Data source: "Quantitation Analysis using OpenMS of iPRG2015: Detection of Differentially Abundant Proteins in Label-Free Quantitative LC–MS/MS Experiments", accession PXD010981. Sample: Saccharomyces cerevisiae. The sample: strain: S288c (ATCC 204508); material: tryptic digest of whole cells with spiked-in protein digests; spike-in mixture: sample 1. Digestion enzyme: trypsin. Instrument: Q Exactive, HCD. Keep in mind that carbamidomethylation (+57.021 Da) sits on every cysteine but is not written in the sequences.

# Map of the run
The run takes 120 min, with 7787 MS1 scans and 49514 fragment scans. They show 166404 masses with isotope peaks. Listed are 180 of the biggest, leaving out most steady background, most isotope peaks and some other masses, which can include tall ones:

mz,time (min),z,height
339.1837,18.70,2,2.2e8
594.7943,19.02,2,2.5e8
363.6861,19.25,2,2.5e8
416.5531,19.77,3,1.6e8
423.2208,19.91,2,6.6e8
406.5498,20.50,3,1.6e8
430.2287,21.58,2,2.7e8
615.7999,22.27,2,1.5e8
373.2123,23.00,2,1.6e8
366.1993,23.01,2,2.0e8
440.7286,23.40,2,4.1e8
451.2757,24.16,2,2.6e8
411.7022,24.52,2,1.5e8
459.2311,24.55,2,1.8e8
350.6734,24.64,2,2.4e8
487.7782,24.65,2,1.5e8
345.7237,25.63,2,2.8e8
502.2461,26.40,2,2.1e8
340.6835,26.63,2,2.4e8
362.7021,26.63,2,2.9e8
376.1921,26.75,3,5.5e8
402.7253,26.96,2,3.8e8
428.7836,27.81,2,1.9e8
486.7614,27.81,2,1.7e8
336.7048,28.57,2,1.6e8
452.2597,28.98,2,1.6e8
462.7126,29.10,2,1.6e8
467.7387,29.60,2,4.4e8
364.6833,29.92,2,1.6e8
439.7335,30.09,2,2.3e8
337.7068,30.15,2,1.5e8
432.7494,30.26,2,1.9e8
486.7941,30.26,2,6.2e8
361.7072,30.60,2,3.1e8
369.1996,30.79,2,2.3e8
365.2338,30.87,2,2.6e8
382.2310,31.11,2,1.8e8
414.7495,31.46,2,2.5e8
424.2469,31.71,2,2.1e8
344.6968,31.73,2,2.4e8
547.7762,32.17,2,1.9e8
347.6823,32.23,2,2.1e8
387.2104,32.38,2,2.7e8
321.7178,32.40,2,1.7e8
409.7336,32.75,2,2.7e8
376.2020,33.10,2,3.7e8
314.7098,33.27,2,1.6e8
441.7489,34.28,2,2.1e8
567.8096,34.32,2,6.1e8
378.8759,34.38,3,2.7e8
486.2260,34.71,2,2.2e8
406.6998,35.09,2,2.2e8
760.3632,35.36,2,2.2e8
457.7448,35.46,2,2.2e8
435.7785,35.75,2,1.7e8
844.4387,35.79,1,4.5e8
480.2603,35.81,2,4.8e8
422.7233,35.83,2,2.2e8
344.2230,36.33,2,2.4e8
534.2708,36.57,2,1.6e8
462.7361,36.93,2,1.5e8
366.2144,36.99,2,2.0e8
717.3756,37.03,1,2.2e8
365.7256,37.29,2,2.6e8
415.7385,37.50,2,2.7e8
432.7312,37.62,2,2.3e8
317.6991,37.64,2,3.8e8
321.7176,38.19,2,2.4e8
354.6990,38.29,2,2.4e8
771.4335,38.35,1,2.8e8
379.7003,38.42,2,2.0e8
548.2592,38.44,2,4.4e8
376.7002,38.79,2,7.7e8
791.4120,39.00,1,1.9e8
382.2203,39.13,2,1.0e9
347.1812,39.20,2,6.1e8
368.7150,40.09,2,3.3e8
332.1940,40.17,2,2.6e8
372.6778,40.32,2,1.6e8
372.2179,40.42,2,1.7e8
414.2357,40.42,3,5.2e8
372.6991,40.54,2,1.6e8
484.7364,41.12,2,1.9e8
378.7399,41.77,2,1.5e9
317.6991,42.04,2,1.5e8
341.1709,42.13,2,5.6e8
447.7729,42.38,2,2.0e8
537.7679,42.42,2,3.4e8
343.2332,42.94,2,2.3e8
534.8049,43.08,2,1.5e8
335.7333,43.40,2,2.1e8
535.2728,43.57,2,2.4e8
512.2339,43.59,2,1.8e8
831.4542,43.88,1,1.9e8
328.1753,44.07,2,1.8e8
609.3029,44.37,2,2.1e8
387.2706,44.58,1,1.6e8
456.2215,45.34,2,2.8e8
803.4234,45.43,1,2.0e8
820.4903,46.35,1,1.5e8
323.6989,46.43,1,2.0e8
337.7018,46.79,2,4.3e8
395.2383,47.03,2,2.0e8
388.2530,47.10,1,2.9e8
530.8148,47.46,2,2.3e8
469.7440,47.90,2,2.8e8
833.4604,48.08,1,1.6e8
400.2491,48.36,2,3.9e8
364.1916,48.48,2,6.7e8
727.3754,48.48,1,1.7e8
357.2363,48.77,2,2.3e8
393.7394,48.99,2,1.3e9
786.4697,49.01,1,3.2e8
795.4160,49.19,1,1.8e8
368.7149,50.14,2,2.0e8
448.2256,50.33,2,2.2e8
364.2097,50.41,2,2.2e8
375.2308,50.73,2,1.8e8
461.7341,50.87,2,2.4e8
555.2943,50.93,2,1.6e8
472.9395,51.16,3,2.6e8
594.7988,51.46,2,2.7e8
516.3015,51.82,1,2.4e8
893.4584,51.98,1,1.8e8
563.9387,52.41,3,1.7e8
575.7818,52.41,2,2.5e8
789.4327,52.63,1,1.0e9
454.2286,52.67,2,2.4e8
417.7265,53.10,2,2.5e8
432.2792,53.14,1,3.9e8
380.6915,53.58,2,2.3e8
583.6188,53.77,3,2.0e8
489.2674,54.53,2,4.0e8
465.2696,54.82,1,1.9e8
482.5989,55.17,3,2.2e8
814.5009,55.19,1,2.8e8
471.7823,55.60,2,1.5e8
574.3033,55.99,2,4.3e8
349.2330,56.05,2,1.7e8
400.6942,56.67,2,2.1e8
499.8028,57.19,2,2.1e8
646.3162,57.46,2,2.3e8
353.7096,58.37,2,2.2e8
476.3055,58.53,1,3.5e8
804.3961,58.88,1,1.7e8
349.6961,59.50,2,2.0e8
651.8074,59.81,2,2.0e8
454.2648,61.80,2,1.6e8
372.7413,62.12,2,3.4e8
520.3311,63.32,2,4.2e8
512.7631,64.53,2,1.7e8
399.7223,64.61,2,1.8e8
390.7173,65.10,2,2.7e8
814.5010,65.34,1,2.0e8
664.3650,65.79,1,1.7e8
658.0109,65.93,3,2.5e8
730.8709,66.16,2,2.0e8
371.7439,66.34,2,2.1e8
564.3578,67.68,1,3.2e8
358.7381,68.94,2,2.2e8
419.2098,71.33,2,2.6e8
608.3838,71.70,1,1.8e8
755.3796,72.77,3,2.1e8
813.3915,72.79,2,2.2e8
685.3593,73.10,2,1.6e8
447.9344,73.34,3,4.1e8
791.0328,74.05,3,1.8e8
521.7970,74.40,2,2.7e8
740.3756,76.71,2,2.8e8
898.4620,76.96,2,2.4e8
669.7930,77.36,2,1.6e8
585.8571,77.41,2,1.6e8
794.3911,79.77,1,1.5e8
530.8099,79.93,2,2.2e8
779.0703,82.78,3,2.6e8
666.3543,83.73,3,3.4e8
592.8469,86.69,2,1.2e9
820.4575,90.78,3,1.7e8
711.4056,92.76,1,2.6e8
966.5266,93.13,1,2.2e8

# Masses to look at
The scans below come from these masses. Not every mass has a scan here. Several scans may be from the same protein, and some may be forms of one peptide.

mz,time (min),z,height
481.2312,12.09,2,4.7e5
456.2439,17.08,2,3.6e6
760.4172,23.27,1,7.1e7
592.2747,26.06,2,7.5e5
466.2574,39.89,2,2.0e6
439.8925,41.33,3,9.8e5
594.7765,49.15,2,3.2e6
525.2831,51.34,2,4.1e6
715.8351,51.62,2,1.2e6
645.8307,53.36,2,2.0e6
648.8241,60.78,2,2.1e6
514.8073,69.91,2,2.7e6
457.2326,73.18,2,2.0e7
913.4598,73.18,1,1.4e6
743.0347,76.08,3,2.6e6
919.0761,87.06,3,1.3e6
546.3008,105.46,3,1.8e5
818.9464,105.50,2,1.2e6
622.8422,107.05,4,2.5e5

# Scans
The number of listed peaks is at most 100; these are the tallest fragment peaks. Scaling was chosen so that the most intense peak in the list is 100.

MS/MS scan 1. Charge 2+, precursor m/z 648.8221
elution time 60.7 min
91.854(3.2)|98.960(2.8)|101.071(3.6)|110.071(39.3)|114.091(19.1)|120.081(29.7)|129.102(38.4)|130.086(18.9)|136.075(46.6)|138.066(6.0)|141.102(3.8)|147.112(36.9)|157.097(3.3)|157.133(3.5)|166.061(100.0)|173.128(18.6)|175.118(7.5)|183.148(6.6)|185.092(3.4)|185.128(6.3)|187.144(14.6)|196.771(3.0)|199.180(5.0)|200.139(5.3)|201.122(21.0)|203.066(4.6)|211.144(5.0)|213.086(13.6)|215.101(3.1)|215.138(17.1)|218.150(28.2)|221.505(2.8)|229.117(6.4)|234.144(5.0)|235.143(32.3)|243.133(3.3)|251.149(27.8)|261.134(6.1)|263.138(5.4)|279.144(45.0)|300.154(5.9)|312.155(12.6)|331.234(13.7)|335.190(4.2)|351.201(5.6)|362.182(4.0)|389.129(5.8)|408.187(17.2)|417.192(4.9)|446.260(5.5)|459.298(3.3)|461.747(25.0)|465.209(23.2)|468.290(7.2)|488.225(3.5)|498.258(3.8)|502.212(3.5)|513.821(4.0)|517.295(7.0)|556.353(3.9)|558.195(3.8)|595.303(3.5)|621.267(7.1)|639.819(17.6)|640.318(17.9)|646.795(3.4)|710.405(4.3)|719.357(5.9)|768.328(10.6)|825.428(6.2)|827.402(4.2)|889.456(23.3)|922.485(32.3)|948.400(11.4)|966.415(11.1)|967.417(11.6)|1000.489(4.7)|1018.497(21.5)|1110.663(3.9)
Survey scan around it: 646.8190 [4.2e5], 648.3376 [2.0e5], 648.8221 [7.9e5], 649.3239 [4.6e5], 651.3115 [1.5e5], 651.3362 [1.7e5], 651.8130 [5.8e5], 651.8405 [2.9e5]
Peptide candidates: unknown

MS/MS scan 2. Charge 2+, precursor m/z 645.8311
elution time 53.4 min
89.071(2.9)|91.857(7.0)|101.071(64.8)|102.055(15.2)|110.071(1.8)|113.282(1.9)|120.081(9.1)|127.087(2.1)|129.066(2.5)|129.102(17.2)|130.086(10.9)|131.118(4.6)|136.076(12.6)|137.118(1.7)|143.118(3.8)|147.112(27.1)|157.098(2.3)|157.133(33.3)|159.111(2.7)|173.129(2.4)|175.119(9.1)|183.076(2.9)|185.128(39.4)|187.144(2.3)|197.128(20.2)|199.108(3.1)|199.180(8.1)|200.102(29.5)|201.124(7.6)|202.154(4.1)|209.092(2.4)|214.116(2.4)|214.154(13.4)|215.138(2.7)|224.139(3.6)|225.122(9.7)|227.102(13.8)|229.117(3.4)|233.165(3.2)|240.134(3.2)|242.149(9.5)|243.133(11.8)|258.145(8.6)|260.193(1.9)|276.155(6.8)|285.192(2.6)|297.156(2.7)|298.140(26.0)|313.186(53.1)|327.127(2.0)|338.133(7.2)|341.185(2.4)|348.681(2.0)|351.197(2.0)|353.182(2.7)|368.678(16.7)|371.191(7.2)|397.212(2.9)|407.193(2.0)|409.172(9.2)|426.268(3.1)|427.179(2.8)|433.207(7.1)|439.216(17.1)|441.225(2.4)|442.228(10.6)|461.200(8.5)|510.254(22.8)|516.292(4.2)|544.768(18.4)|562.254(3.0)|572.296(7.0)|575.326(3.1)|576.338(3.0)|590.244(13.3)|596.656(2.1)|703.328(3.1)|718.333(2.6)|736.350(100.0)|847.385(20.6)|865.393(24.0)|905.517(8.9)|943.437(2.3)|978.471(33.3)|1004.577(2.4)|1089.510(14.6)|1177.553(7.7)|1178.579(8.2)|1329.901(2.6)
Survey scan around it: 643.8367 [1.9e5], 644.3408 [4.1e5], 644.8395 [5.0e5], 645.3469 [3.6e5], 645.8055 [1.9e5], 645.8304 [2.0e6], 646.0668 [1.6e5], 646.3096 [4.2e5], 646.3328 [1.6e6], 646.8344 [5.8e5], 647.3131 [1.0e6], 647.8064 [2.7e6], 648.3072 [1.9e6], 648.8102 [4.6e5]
Peptide candidates: {"IAQLEPEAYEK": "very strong, 99%"}
Source protein: Xylulose kinase (XKS1, P42826)
Matched peaks:
imm(Q): 101.071
imm(E): 102.055
y1-H2O: 129.102
y1-NH3: 130.086
imm(Y): 136.076
y1: 147.112
a2: 157.133
b2: 185.128
int. EP-CO: 199.108
int. AQ: 200.102
int. EP-H2O: 209.092
int. QL-CO: 214.154
int. LE-CO: 215.138
int. LE-H2O: 225.122
int. EP: 227.102
int. QL: 242.149
int. LE: 243.133
y2-H2O: 258.145
y2: 276.155
a3: 285.192
int. PEA: 298.140
b3: 313.186
int. QLE-H2O: 353.182
y6(2+): 368.678
int. QLE: 371.191
b4: 426.268
int. EPEA: 427.179
y3: 439.216
int. AQLE: 442.228
int. PEAY: 461.200
y4: 510.254
y9-H2O(2+): 544.768
int. PEAYE: 590.244
y6-H2O: 718.333
y6: 736.350
y7-H2O: 847.385
y7: 865.393
y8: 978.471
y9-NH3: 1089.510

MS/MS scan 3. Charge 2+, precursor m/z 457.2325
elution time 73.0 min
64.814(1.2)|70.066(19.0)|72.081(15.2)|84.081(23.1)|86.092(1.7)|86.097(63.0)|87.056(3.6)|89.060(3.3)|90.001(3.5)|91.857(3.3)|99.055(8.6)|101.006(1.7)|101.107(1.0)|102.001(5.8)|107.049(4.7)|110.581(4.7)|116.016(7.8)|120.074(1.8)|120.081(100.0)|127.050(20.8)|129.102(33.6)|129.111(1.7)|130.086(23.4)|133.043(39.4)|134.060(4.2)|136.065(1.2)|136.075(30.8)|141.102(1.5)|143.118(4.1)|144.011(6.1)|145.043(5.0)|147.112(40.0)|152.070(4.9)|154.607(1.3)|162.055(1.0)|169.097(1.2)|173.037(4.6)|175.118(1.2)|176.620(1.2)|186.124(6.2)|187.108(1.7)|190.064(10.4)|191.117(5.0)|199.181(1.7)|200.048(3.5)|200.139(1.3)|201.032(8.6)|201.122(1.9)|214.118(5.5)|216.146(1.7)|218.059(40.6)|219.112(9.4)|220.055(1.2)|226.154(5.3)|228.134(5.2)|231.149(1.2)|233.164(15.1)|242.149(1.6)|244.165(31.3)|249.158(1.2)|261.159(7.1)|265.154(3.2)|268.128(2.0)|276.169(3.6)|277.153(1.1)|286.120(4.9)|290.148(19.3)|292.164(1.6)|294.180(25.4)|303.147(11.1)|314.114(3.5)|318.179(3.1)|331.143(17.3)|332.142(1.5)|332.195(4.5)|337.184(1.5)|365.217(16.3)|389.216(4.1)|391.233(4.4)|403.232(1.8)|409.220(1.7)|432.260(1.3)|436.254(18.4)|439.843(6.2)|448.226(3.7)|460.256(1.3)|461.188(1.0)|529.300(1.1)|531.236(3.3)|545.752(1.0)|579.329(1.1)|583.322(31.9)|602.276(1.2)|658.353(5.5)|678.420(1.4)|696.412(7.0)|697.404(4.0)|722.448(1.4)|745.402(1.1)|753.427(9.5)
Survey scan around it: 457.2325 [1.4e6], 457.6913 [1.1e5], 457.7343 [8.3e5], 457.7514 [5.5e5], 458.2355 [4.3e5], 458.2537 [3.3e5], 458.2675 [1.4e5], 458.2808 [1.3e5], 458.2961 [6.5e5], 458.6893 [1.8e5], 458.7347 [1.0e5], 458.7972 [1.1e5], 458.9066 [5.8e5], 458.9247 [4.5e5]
Peptide candidates: {"CGIFAAFK": "very strong, 99%"}
Source protein: Asparagine synthetase [glutamine-hydrolyzing] 2 (ASN2, P49090)
Matched peaks:
imm(K-NH3): 84.081
imm(L/I): 86.097
imm(K): 101.107
imm(F): 120.081
y1-H2O: 129.102
y1-NH3: 130.086
a1: 133.043
y1: 147.112
a2: 190.064
int. FA-CO: 191.117
b2-H2O: 200.048
b2: 218.059
int. FA: 219.112
int. IF-CO: 233.164
int. IF: 261.159
y2-H2O: 276.169
y2-NH3: 277.153
int. FAA: 290.148
y5(2+): 292.164
y2: 294.180
a3: 303.147
int. GIF: 318.179
b3: 331.143
int. IFA: 332.195
y3: 365.217
int. GIFA: 389.216
int. IFAA: 403.232
y4: 436.254
precursor-H2O(2+): 448.226
b5-H2O: 531.236
y5: 583.322
b6-H2O: 602.276
y6: 696.412
y7: 753.427

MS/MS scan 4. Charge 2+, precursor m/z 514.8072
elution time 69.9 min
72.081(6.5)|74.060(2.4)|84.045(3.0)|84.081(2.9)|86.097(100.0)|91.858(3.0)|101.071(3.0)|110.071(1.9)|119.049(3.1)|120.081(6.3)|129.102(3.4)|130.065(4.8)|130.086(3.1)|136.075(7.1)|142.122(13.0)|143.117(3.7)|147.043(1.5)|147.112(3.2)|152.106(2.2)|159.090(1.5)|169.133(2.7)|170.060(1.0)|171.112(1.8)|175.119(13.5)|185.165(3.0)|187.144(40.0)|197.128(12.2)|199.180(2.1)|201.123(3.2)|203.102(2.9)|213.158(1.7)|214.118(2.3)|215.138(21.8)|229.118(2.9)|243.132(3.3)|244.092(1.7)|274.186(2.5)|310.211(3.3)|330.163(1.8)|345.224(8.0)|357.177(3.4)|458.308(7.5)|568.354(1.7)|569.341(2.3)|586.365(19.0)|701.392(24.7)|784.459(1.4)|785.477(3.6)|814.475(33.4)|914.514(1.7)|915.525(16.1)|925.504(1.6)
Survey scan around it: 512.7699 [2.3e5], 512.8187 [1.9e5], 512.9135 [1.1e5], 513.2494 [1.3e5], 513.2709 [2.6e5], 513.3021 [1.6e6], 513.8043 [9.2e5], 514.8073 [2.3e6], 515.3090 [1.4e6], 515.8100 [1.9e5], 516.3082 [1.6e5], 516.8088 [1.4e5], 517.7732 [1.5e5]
Peptide candidates: {"ITLDQLAVR": "very strong, 99%"}
Source protein: Large ribosomal subunit protein eL18B (RPL18B, P0CX50)
Matched peaks:
imm(V): 72.081
imm(T): 74.060
imm(Q-NH3): 84.045
imm(L/I): 86.097
imm(Q): 101.071
int. AV-CO: 143.117
int. AV: 171.112
y1: 175.119
a2: 187.144
b2-H2O: 197.128
int. LD-CO: 201.123
b2: 215.138
int. LD: 229.118
int. DQ: 244.092
y2: 274.186
b3-H2O: 310.211
int. TLD: 330.163
y3: 345.224
int. LDQ: 357.177
y4: 458.308
y5-NH3: 569.341
y5: 586.365
y6: 701.392
y7: 814.475
y8: 915.525

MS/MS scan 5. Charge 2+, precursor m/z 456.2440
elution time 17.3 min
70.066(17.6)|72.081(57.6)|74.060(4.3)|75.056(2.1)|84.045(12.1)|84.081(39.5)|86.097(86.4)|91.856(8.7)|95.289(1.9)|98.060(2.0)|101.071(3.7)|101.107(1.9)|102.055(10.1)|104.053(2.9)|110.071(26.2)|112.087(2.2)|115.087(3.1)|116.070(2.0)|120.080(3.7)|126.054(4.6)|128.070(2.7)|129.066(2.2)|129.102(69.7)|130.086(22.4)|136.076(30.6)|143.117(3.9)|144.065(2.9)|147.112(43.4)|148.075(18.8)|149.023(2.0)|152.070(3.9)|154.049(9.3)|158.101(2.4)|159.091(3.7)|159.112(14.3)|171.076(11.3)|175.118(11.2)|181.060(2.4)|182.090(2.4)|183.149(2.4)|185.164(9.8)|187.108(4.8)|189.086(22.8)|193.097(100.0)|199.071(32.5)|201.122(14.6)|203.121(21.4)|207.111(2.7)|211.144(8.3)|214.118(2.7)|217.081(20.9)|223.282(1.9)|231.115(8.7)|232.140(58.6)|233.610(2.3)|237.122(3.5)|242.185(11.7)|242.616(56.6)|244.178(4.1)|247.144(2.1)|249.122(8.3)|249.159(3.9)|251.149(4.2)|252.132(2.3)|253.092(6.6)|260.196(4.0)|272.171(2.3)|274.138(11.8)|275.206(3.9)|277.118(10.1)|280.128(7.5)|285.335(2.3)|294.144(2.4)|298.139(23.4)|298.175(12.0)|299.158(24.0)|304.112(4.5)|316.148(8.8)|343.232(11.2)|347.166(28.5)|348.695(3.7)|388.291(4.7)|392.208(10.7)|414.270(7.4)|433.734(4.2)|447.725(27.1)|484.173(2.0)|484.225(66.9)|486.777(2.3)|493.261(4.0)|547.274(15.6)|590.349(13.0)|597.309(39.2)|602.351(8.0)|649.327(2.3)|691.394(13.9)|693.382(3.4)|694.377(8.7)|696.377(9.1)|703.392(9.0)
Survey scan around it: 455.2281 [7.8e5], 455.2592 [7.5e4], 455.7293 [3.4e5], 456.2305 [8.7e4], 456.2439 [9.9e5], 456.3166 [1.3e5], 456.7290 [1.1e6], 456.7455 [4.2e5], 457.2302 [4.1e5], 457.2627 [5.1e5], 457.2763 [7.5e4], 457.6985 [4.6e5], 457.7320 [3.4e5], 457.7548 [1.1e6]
Peptide candidates: {"KIWHDGR": "moderate, 75%"}
Source protein: Uncharacterized protein YGR042W (YGR042W, P53227), if the peptide is right
Matched peaks:
imm(K-NH3): 84.081
imm(L/I): 86.097
a1: 101.107
imm(H): 110.071
imm(R-NH3): 112.087
imm(W): 159.091
y1: 175.118
y2: 232.140
y4-H2O(2+): 233.610
b2: 242.185
y4(2+): 242.616
y3: 347.166
y4: 484.225

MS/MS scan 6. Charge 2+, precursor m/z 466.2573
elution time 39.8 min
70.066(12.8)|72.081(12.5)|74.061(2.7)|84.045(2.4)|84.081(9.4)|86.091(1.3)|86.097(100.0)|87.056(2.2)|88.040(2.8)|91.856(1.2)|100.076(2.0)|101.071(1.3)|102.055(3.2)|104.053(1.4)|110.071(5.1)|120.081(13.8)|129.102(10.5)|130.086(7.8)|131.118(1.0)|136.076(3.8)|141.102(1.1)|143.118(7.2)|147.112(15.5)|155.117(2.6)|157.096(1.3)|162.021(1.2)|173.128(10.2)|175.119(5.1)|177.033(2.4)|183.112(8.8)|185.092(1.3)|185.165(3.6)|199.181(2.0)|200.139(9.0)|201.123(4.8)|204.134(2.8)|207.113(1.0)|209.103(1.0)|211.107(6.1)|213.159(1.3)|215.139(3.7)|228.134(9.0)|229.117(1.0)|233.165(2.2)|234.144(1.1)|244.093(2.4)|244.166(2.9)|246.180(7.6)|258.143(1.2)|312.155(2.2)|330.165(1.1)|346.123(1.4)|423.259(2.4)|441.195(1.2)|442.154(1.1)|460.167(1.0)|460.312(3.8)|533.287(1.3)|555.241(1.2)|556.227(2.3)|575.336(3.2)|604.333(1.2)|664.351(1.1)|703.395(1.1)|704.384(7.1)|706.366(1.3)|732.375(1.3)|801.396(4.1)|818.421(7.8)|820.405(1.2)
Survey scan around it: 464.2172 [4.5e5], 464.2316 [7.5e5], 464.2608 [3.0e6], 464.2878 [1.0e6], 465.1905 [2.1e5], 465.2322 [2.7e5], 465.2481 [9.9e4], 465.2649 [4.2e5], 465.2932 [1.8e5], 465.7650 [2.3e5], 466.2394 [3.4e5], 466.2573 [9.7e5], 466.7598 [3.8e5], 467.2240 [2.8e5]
Peptide candidates: {"LNEDTIVK": "very strong, 99%"}
Source protein: Xylulose kinase (XKS1, P42826)
Matched peaks:
imm(V): 72.081
imm(T): 74.061
imm(E-H2O): 84.045
imm(K-NH3): 84.081
imm(L/I): 86.097
imm(N): 87.056
imm(D): 88.040
imm(E): 102.055
y1-H2O: 129.102
y1-NH3: 130.086
y1: 147.112
int. IV-CO: 185.165
a2: 200.139
b2-NH3: 211.107
int. IV: 213.159
int. TI: 215.139
b2: 228.134
int. NE: 244.093
y2: 246.180
int. DTI-H2O: 312.155
int. DTI: 330.165
int. EDT: 346.123
int. NEDT: 460.167
y4: 460.312
b5-H2O: 555.241
b5-NH3: 556.227
y5: 575.336
y6: 704.384
y7-NH3: 801.396
y7: 818.421

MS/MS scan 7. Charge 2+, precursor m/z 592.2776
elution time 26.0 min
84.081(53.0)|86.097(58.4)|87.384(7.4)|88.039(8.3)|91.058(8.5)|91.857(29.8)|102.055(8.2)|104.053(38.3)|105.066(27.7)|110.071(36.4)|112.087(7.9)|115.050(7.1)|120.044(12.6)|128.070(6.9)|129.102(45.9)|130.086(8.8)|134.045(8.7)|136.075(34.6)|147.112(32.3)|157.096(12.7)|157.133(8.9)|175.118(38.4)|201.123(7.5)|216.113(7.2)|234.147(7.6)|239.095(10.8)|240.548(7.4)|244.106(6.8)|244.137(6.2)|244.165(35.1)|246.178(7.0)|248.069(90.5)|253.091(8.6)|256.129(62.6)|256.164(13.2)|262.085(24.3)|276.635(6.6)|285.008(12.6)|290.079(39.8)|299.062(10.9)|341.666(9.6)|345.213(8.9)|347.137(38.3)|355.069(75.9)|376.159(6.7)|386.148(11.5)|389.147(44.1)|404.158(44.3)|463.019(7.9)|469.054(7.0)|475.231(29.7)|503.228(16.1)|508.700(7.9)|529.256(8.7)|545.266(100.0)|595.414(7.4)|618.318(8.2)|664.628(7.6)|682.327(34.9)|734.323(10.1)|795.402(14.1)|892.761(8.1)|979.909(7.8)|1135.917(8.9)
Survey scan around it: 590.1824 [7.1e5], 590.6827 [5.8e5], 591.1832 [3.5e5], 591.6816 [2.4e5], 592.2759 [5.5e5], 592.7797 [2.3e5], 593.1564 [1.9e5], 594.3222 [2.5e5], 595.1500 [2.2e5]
Peptide candidates: {"CEVLHPGSER": "very strong, 98%"}
Source protein: Pre-rRNA-processing protein RIX1 (RIX1, P38883)
Matched peaks:
imm(L/I): 86.097
imm(E): 102.055
imm(H): 110.071
imm(R-NH3): 112.087
y1: 175.118
a2: 262.085
b2: 290.079
y6(2+): 341.666
b3: 389.147
y5: 545.266
y6: 682.327
y7: 795.402

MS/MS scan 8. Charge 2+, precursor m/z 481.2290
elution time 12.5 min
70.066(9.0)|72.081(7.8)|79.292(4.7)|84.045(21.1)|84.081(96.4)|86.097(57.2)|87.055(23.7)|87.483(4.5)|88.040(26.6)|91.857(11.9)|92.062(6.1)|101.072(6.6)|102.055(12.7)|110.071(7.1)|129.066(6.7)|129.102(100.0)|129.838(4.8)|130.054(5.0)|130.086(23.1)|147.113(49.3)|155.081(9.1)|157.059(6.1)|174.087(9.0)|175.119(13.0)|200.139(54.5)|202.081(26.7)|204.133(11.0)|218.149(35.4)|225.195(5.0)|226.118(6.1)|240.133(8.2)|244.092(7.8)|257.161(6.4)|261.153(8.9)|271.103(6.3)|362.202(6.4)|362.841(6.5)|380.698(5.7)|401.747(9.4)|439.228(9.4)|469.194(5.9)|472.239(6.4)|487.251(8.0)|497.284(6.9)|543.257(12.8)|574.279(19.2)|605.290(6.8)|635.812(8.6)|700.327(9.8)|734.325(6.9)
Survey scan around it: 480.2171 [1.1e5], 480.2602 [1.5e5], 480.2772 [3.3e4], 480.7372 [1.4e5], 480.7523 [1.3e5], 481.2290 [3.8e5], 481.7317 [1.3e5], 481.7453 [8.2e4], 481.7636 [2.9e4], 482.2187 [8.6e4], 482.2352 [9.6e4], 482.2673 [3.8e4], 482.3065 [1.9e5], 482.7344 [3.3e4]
Peptide candidates: unassigned

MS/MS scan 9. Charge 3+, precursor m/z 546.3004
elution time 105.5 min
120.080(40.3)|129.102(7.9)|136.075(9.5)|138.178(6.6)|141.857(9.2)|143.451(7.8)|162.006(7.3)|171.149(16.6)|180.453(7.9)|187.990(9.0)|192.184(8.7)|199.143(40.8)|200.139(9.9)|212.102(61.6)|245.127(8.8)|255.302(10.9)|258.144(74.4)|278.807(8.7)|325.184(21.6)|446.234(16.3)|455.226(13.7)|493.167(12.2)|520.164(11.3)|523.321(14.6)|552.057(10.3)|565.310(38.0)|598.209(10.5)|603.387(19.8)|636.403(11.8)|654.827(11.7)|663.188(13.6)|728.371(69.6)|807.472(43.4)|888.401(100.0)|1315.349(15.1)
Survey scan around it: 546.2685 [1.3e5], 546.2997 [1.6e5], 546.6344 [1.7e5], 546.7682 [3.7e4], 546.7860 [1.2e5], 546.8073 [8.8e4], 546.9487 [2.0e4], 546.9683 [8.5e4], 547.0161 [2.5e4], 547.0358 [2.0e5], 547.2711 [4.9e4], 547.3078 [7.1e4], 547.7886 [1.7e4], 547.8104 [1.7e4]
Peptide candidates: {"VVIPNLLCYYNLR": "very strong, 99%"}
Source protein: 26S proteasome regulatory subunit RPN3 (RPN3, P40016)
Matched peaks:
imm(Y): 136.075
a2: 171.149
b2: 199.143
int. PN: 212.102
int. IPN: 325.184
b5: 523.321
y4: 565.310
b6: 636.403
y10-NH3(2+): 654.827
y5: 728.371
y6: 888.401

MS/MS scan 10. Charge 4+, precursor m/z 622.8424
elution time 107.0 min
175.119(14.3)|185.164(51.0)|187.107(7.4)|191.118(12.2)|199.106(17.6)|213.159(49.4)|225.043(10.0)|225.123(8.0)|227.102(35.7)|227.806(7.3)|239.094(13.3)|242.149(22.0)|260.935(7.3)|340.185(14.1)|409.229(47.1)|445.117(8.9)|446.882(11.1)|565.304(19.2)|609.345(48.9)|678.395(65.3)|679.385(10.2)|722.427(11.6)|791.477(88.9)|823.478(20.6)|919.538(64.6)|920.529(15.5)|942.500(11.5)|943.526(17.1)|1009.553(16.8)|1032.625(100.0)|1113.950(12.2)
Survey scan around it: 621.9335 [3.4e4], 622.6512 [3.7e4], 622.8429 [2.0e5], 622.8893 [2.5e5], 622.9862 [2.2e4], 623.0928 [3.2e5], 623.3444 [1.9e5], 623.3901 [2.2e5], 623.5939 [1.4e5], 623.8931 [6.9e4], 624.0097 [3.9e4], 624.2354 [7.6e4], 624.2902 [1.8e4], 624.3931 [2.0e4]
Peptide candidates: {"FAFVHVLQPTPELWTLSLPHR": "strong, 90%"}
Source protein: tRNA (adenine(58)-N(1))-methyltransferase catalytic subunit TRM61 (GCD14, P46959)
Matched peaks:
y1: 175.119
a2: 191.118
int. PEL: 340.185
y3: 409.229
y5: 609.345
y6: 722.427
y7: 823.478
y8: 1009.553

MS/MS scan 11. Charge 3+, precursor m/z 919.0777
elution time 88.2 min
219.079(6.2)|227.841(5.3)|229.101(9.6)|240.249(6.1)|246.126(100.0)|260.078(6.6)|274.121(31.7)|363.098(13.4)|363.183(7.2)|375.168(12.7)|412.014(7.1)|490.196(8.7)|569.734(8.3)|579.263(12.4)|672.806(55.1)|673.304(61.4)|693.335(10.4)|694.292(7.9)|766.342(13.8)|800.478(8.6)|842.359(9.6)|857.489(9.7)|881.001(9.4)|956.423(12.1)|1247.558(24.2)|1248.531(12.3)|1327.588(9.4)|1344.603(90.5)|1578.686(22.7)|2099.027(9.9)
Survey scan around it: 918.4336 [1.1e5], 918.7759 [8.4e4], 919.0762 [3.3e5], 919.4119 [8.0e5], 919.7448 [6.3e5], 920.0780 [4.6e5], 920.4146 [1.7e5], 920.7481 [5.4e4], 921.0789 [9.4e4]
Peptide candidates: {"CLTDVCDSIISFPPGHVYDSETDK": "strong, 90%"}
Source protein: Asparagine synthetase [glutamine-hydrolyzing] 2 (ASN2, P49090)
Matched peaks:
a2: 246.126
b2: 274.121
int. CDS: 363.098
y3: 363.183
b3: 375.168
b4: 490.196
y5: 579.263
y12(2+): 672.806
y12(2+) M+1: 673.304
y6: 694.292
y8: 956.423
y11: 1247.558
y12-NH3: 1327.588
y12: 1344.603
y14: 1578.686

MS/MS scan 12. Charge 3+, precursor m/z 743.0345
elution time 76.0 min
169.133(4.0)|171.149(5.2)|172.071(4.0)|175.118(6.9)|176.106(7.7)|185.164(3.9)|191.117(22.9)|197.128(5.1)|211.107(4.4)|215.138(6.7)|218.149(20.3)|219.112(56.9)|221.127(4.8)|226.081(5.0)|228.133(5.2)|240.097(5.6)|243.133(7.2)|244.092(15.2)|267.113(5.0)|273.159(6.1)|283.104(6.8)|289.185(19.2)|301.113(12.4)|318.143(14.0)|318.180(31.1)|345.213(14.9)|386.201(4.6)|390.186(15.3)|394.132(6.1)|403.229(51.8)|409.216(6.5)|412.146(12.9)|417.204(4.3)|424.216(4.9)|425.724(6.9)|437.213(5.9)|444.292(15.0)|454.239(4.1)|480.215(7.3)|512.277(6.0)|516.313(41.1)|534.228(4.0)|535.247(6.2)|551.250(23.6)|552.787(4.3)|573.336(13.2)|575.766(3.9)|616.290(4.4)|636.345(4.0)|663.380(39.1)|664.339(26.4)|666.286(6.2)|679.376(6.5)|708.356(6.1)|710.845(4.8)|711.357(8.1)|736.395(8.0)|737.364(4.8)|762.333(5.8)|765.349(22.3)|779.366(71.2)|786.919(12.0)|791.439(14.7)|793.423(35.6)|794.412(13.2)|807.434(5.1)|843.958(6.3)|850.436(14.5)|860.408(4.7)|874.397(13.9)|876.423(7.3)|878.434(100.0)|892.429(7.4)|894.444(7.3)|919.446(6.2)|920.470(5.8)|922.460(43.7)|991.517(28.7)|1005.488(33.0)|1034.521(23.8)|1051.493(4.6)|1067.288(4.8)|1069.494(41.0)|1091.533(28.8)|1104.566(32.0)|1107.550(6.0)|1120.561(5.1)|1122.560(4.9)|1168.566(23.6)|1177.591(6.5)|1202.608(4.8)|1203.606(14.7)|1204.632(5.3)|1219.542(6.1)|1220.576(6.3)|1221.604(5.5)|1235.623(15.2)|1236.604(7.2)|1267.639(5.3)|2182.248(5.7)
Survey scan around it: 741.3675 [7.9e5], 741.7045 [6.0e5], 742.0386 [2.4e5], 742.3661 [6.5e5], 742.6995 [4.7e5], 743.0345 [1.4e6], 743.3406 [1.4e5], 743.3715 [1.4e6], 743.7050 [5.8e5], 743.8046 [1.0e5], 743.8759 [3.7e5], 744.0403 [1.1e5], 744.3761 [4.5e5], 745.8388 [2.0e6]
Peptide candidates: unknown

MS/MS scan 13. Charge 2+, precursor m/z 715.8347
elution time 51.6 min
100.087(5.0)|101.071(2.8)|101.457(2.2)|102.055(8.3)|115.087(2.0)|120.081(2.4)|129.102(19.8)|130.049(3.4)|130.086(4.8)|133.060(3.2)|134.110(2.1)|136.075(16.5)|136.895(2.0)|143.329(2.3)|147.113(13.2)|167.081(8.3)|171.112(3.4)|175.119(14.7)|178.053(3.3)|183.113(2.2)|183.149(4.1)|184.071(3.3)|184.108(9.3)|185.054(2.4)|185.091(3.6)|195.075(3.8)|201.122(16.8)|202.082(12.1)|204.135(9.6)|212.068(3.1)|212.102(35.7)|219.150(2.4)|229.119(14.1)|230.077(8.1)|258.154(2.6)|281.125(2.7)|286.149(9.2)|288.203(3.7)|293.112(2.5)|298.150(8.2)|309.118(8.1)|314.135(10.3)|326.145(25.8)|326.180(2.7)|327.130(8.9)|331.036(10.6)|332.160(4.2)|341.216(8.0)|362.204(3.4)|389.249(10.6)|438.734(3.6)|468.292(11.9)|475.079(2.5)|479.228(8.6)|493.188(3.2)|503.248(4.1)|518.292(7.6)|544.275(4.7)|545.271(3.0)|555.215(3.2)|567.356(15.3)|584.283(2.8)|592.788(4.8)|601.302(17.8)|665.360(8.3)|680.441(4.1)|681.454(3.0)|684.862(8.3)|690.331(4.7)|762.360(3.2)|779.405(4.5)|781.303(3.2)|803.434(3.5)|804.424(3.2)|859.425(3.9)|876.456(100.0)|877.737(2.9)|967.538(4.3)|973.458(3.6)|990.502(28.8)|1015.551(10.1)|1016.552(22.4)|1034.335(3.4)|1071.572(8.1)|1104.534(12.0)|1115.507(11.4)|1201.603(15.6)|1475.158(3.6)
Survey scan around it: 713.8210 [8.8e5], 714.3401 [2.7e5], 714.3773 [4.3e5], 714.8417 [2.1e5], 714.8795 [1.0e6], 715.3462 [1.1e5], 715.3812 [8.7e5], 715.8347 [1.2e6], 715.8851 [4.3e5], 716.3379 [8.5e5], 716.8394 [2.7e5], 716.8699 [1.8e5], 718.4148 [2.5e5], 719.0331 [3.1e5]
Peptide candidates: {"NDPNNPNFETLR": "very strong, 99%"}
Source protein: RNA polymerase II subunit A C-terminal domain phosphatase (FCP1, Q03254)
Matched peaks:
imm(E): 102.055
imm(F): 120.081
y1: 175.119
a2: 202.082
b2-H2O: 212.068
b2: 230.077
y2: 288.203
b3-H2O: 309.118
int. PNN: 326.145
b3: 327.130
y3: 389.249
y7(2+): 438.734
y4: 518.292
b5: 555.215
y10-NH3(2+): 592.788
y10(2+): 601.302
y5: 665.360
y6: 779.405
y7-NH3: 859.425
y7: 876.456
y8: 990.502
y9: 1104.534
y10: 1201.603

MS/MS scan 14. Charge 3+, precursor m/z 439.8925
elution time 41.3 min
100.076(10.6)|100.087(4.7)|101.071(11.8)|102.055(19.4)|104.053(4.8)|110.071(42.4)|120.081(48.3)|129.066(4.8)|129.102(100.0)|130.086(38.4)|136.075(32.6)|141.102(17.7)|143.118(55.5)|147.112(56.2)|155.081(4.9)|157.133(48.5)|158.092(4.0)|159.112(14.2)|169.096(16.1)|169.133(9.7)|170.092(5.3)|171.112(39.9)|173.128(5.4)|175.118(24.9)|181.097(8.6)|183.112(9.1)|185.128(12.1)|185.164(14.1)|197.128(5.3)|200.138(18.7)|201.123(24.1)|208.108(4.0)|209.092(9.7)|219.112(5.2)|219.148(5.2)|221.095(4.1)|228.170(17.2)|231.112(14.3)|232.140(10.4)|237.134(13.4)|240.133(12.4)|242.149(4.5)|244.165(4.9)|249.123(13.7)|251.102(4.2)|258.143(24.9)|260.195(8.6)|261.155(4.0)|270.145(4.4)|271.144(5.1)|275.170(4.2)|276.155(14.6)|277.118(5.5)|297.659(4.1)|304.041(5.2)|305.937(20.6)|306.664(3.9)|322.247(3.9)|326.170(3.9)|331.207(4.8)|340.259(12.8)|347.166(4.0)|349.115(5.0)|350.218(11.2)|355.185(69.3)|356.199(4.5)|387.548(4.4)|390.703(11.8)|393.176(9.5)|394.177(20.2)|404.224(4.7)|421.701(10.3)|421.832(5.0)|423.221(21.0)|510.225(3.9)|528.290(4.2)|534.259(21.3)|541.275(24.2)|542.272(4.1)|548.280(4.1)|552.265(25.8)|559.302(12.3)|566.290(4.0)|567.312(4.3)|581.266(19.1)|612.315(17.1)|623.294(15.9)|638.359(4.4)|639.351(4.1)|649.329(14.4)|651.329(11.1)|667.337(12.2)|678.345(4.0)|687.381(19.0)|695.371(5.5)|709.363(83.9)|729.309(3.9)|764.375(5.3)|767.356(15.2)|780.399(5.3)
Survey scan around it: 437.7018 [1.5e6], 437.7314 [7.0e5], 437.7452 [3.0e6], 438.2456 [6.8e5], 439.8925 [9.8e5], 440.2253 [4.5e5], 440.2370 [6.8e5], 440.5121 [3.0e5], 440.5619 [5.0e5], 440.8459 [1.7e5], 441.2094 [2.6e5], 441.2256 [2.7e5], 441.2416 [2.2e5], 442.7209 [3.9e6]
Peptide candidates: {"IVHSETVEFEK": "very strong, 99%"}
Source protein: Xylulose kinase (XKS1, P42826)
Matched peaks:
imm(E): 102.055
imm(H): 110.071
imm(F): 120.081
y1-H2O: 129.102
y1-NH3: 130.086
y1: 147.112
a2: 185.164
y2-H2O: 258.143
y2: 276.155
y5(2+): 326.170
b3: 350.218
y3: 423.221
y4-H2O: 534.259
b5-H2O: 548.280
y4: 552.265
b5: 566.290
b6-H2O: 649.329
y5: 651.329
b6: 667.337

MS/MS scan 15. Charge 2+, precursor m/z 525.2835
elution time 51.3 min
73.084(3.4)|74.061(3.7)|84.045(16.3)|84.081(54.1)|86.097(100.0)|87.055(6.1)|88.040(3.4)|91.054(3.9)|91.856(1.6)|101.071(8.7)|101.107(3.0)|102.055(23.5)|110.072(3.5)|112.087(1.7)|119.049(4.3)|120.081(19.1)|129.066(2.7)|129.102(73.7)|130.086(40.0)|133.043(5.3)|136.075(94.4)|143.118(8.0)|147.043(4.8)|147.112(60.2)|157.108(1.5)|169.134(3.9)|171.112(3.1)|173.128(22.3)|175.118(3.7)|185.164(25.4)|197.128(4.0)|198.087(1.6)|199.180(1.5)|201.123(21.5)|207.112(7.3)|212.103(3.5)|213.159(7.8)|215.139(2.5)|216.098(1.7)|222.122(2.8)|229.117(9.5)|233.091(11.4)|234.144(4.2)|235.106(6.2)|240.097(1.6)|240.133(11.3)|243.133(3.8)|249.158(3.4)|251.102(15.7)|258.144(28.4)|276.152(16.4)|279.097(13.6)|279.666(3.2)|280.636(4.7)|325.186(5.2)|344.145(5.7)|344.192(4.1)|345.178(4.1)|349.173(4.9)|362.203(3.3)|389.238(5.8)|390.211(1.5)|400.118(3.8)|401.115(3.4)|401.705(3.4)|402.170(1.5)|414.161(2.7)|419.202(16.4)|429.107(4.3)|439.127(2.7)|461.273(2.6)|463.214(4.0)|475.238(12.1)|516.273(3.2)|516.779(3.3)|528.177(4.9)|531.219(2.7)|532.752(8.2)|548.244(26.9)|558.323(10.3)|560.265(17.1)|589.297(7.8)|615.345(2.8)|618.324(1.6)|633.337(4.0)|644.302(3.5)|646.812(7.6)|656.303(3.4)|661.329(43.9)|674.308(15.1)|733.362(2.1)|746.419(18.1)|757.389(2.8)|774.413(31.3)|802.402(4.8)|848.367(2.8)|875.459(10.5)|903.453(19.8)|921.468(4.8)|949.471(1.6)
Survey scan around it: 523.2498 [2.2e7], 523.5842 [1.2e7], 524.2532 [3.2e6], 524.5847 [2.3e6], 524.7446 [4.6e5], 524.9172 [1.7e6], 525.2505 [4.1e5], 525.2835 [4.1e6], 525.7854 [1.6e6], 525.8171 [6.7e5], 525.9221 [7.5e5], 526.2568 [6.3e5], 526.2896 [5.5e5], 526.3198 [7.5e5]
Peptide candidates: {"KESGIKMEK": "very weak, 30%"}
Source protein: Auxilin-like clathrin uncoating factor SWA2 (SWA2, Q06677), if the peptide is right
Matched peaks:
imm(E-H2O): 84.045
imm(K-NH3): 84.081
imm(L/I): 86.097
a1: 101.107
imm(E): 102.055
y1-H2O: 129.102
y1-NH3: 130.086
y1: 147.112
b2-H2O: 240.133
b2: 258.144
y2: 276.152
y6-H2O(2+): 344.192
b3: 345.178
precursor-H2O(2+): 516.273
precursor-NH3(2+): 516.779
a7: 746.419
b7-NH3: 757.389
b7: 774.413
a8: 875.459
b8: 903.453
y8: 921.468

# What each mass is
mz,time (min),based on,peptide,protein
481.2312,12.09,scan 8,unlabelled,-
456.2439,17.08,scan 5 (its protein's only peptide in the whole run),KIWHDGR (uncertain),"YGR042W, if the peptide is right (rests on one peptide)"
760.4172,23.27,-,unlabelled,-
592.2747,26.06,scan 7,CEVLHPGSER,RIX1
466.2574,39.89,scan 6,LNEDTIVK,XKS1
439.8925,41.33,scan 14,IVHSETVEFEK,XKS1
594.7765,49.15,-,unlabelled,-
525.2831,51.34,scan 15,KESGIKMEK (only a guess),"SWA2, if the peptide is right"
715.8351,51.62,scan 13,NDPNNPNFETLR,FCP1
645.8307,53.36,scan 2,IAQLEPEAYEK,XKS1
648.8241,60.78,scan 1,unlabelled,-
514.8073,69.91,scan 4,ITLDQLAVR,RPL18B
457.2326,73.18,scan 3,CGIFAAFK,ASN2
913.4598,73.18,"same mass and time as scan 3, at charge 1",CGIFAAFK,ASN2
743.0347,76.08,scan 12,unlabelled,-
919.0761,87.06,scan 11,CLTDVCDSIISFPPGHVYDSETDK,ASN2
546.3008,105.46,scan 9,VVIPNLLCYYNLR,RPN3
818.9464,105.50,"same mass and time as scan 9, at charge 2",VVIPNLLCYYNLR,RPN3
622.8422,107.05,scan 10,FAFVHVLQPTPELWTLSLPHR,GCD14

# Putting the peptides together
- Scans 2, 6 and 14: 3 peptides of Xylulose kinase (XKS1, P42826). These scans cover residues 44-54, 193-203 and 474-481 of its 600 residues.
- Scans 3 and 11: 2 peptides of Asparagine synthetase [glutamine-hydrolyzing] 2 (ASN2, P49090). These scans cover residues 2-9 and 164-187 of its 572 residues.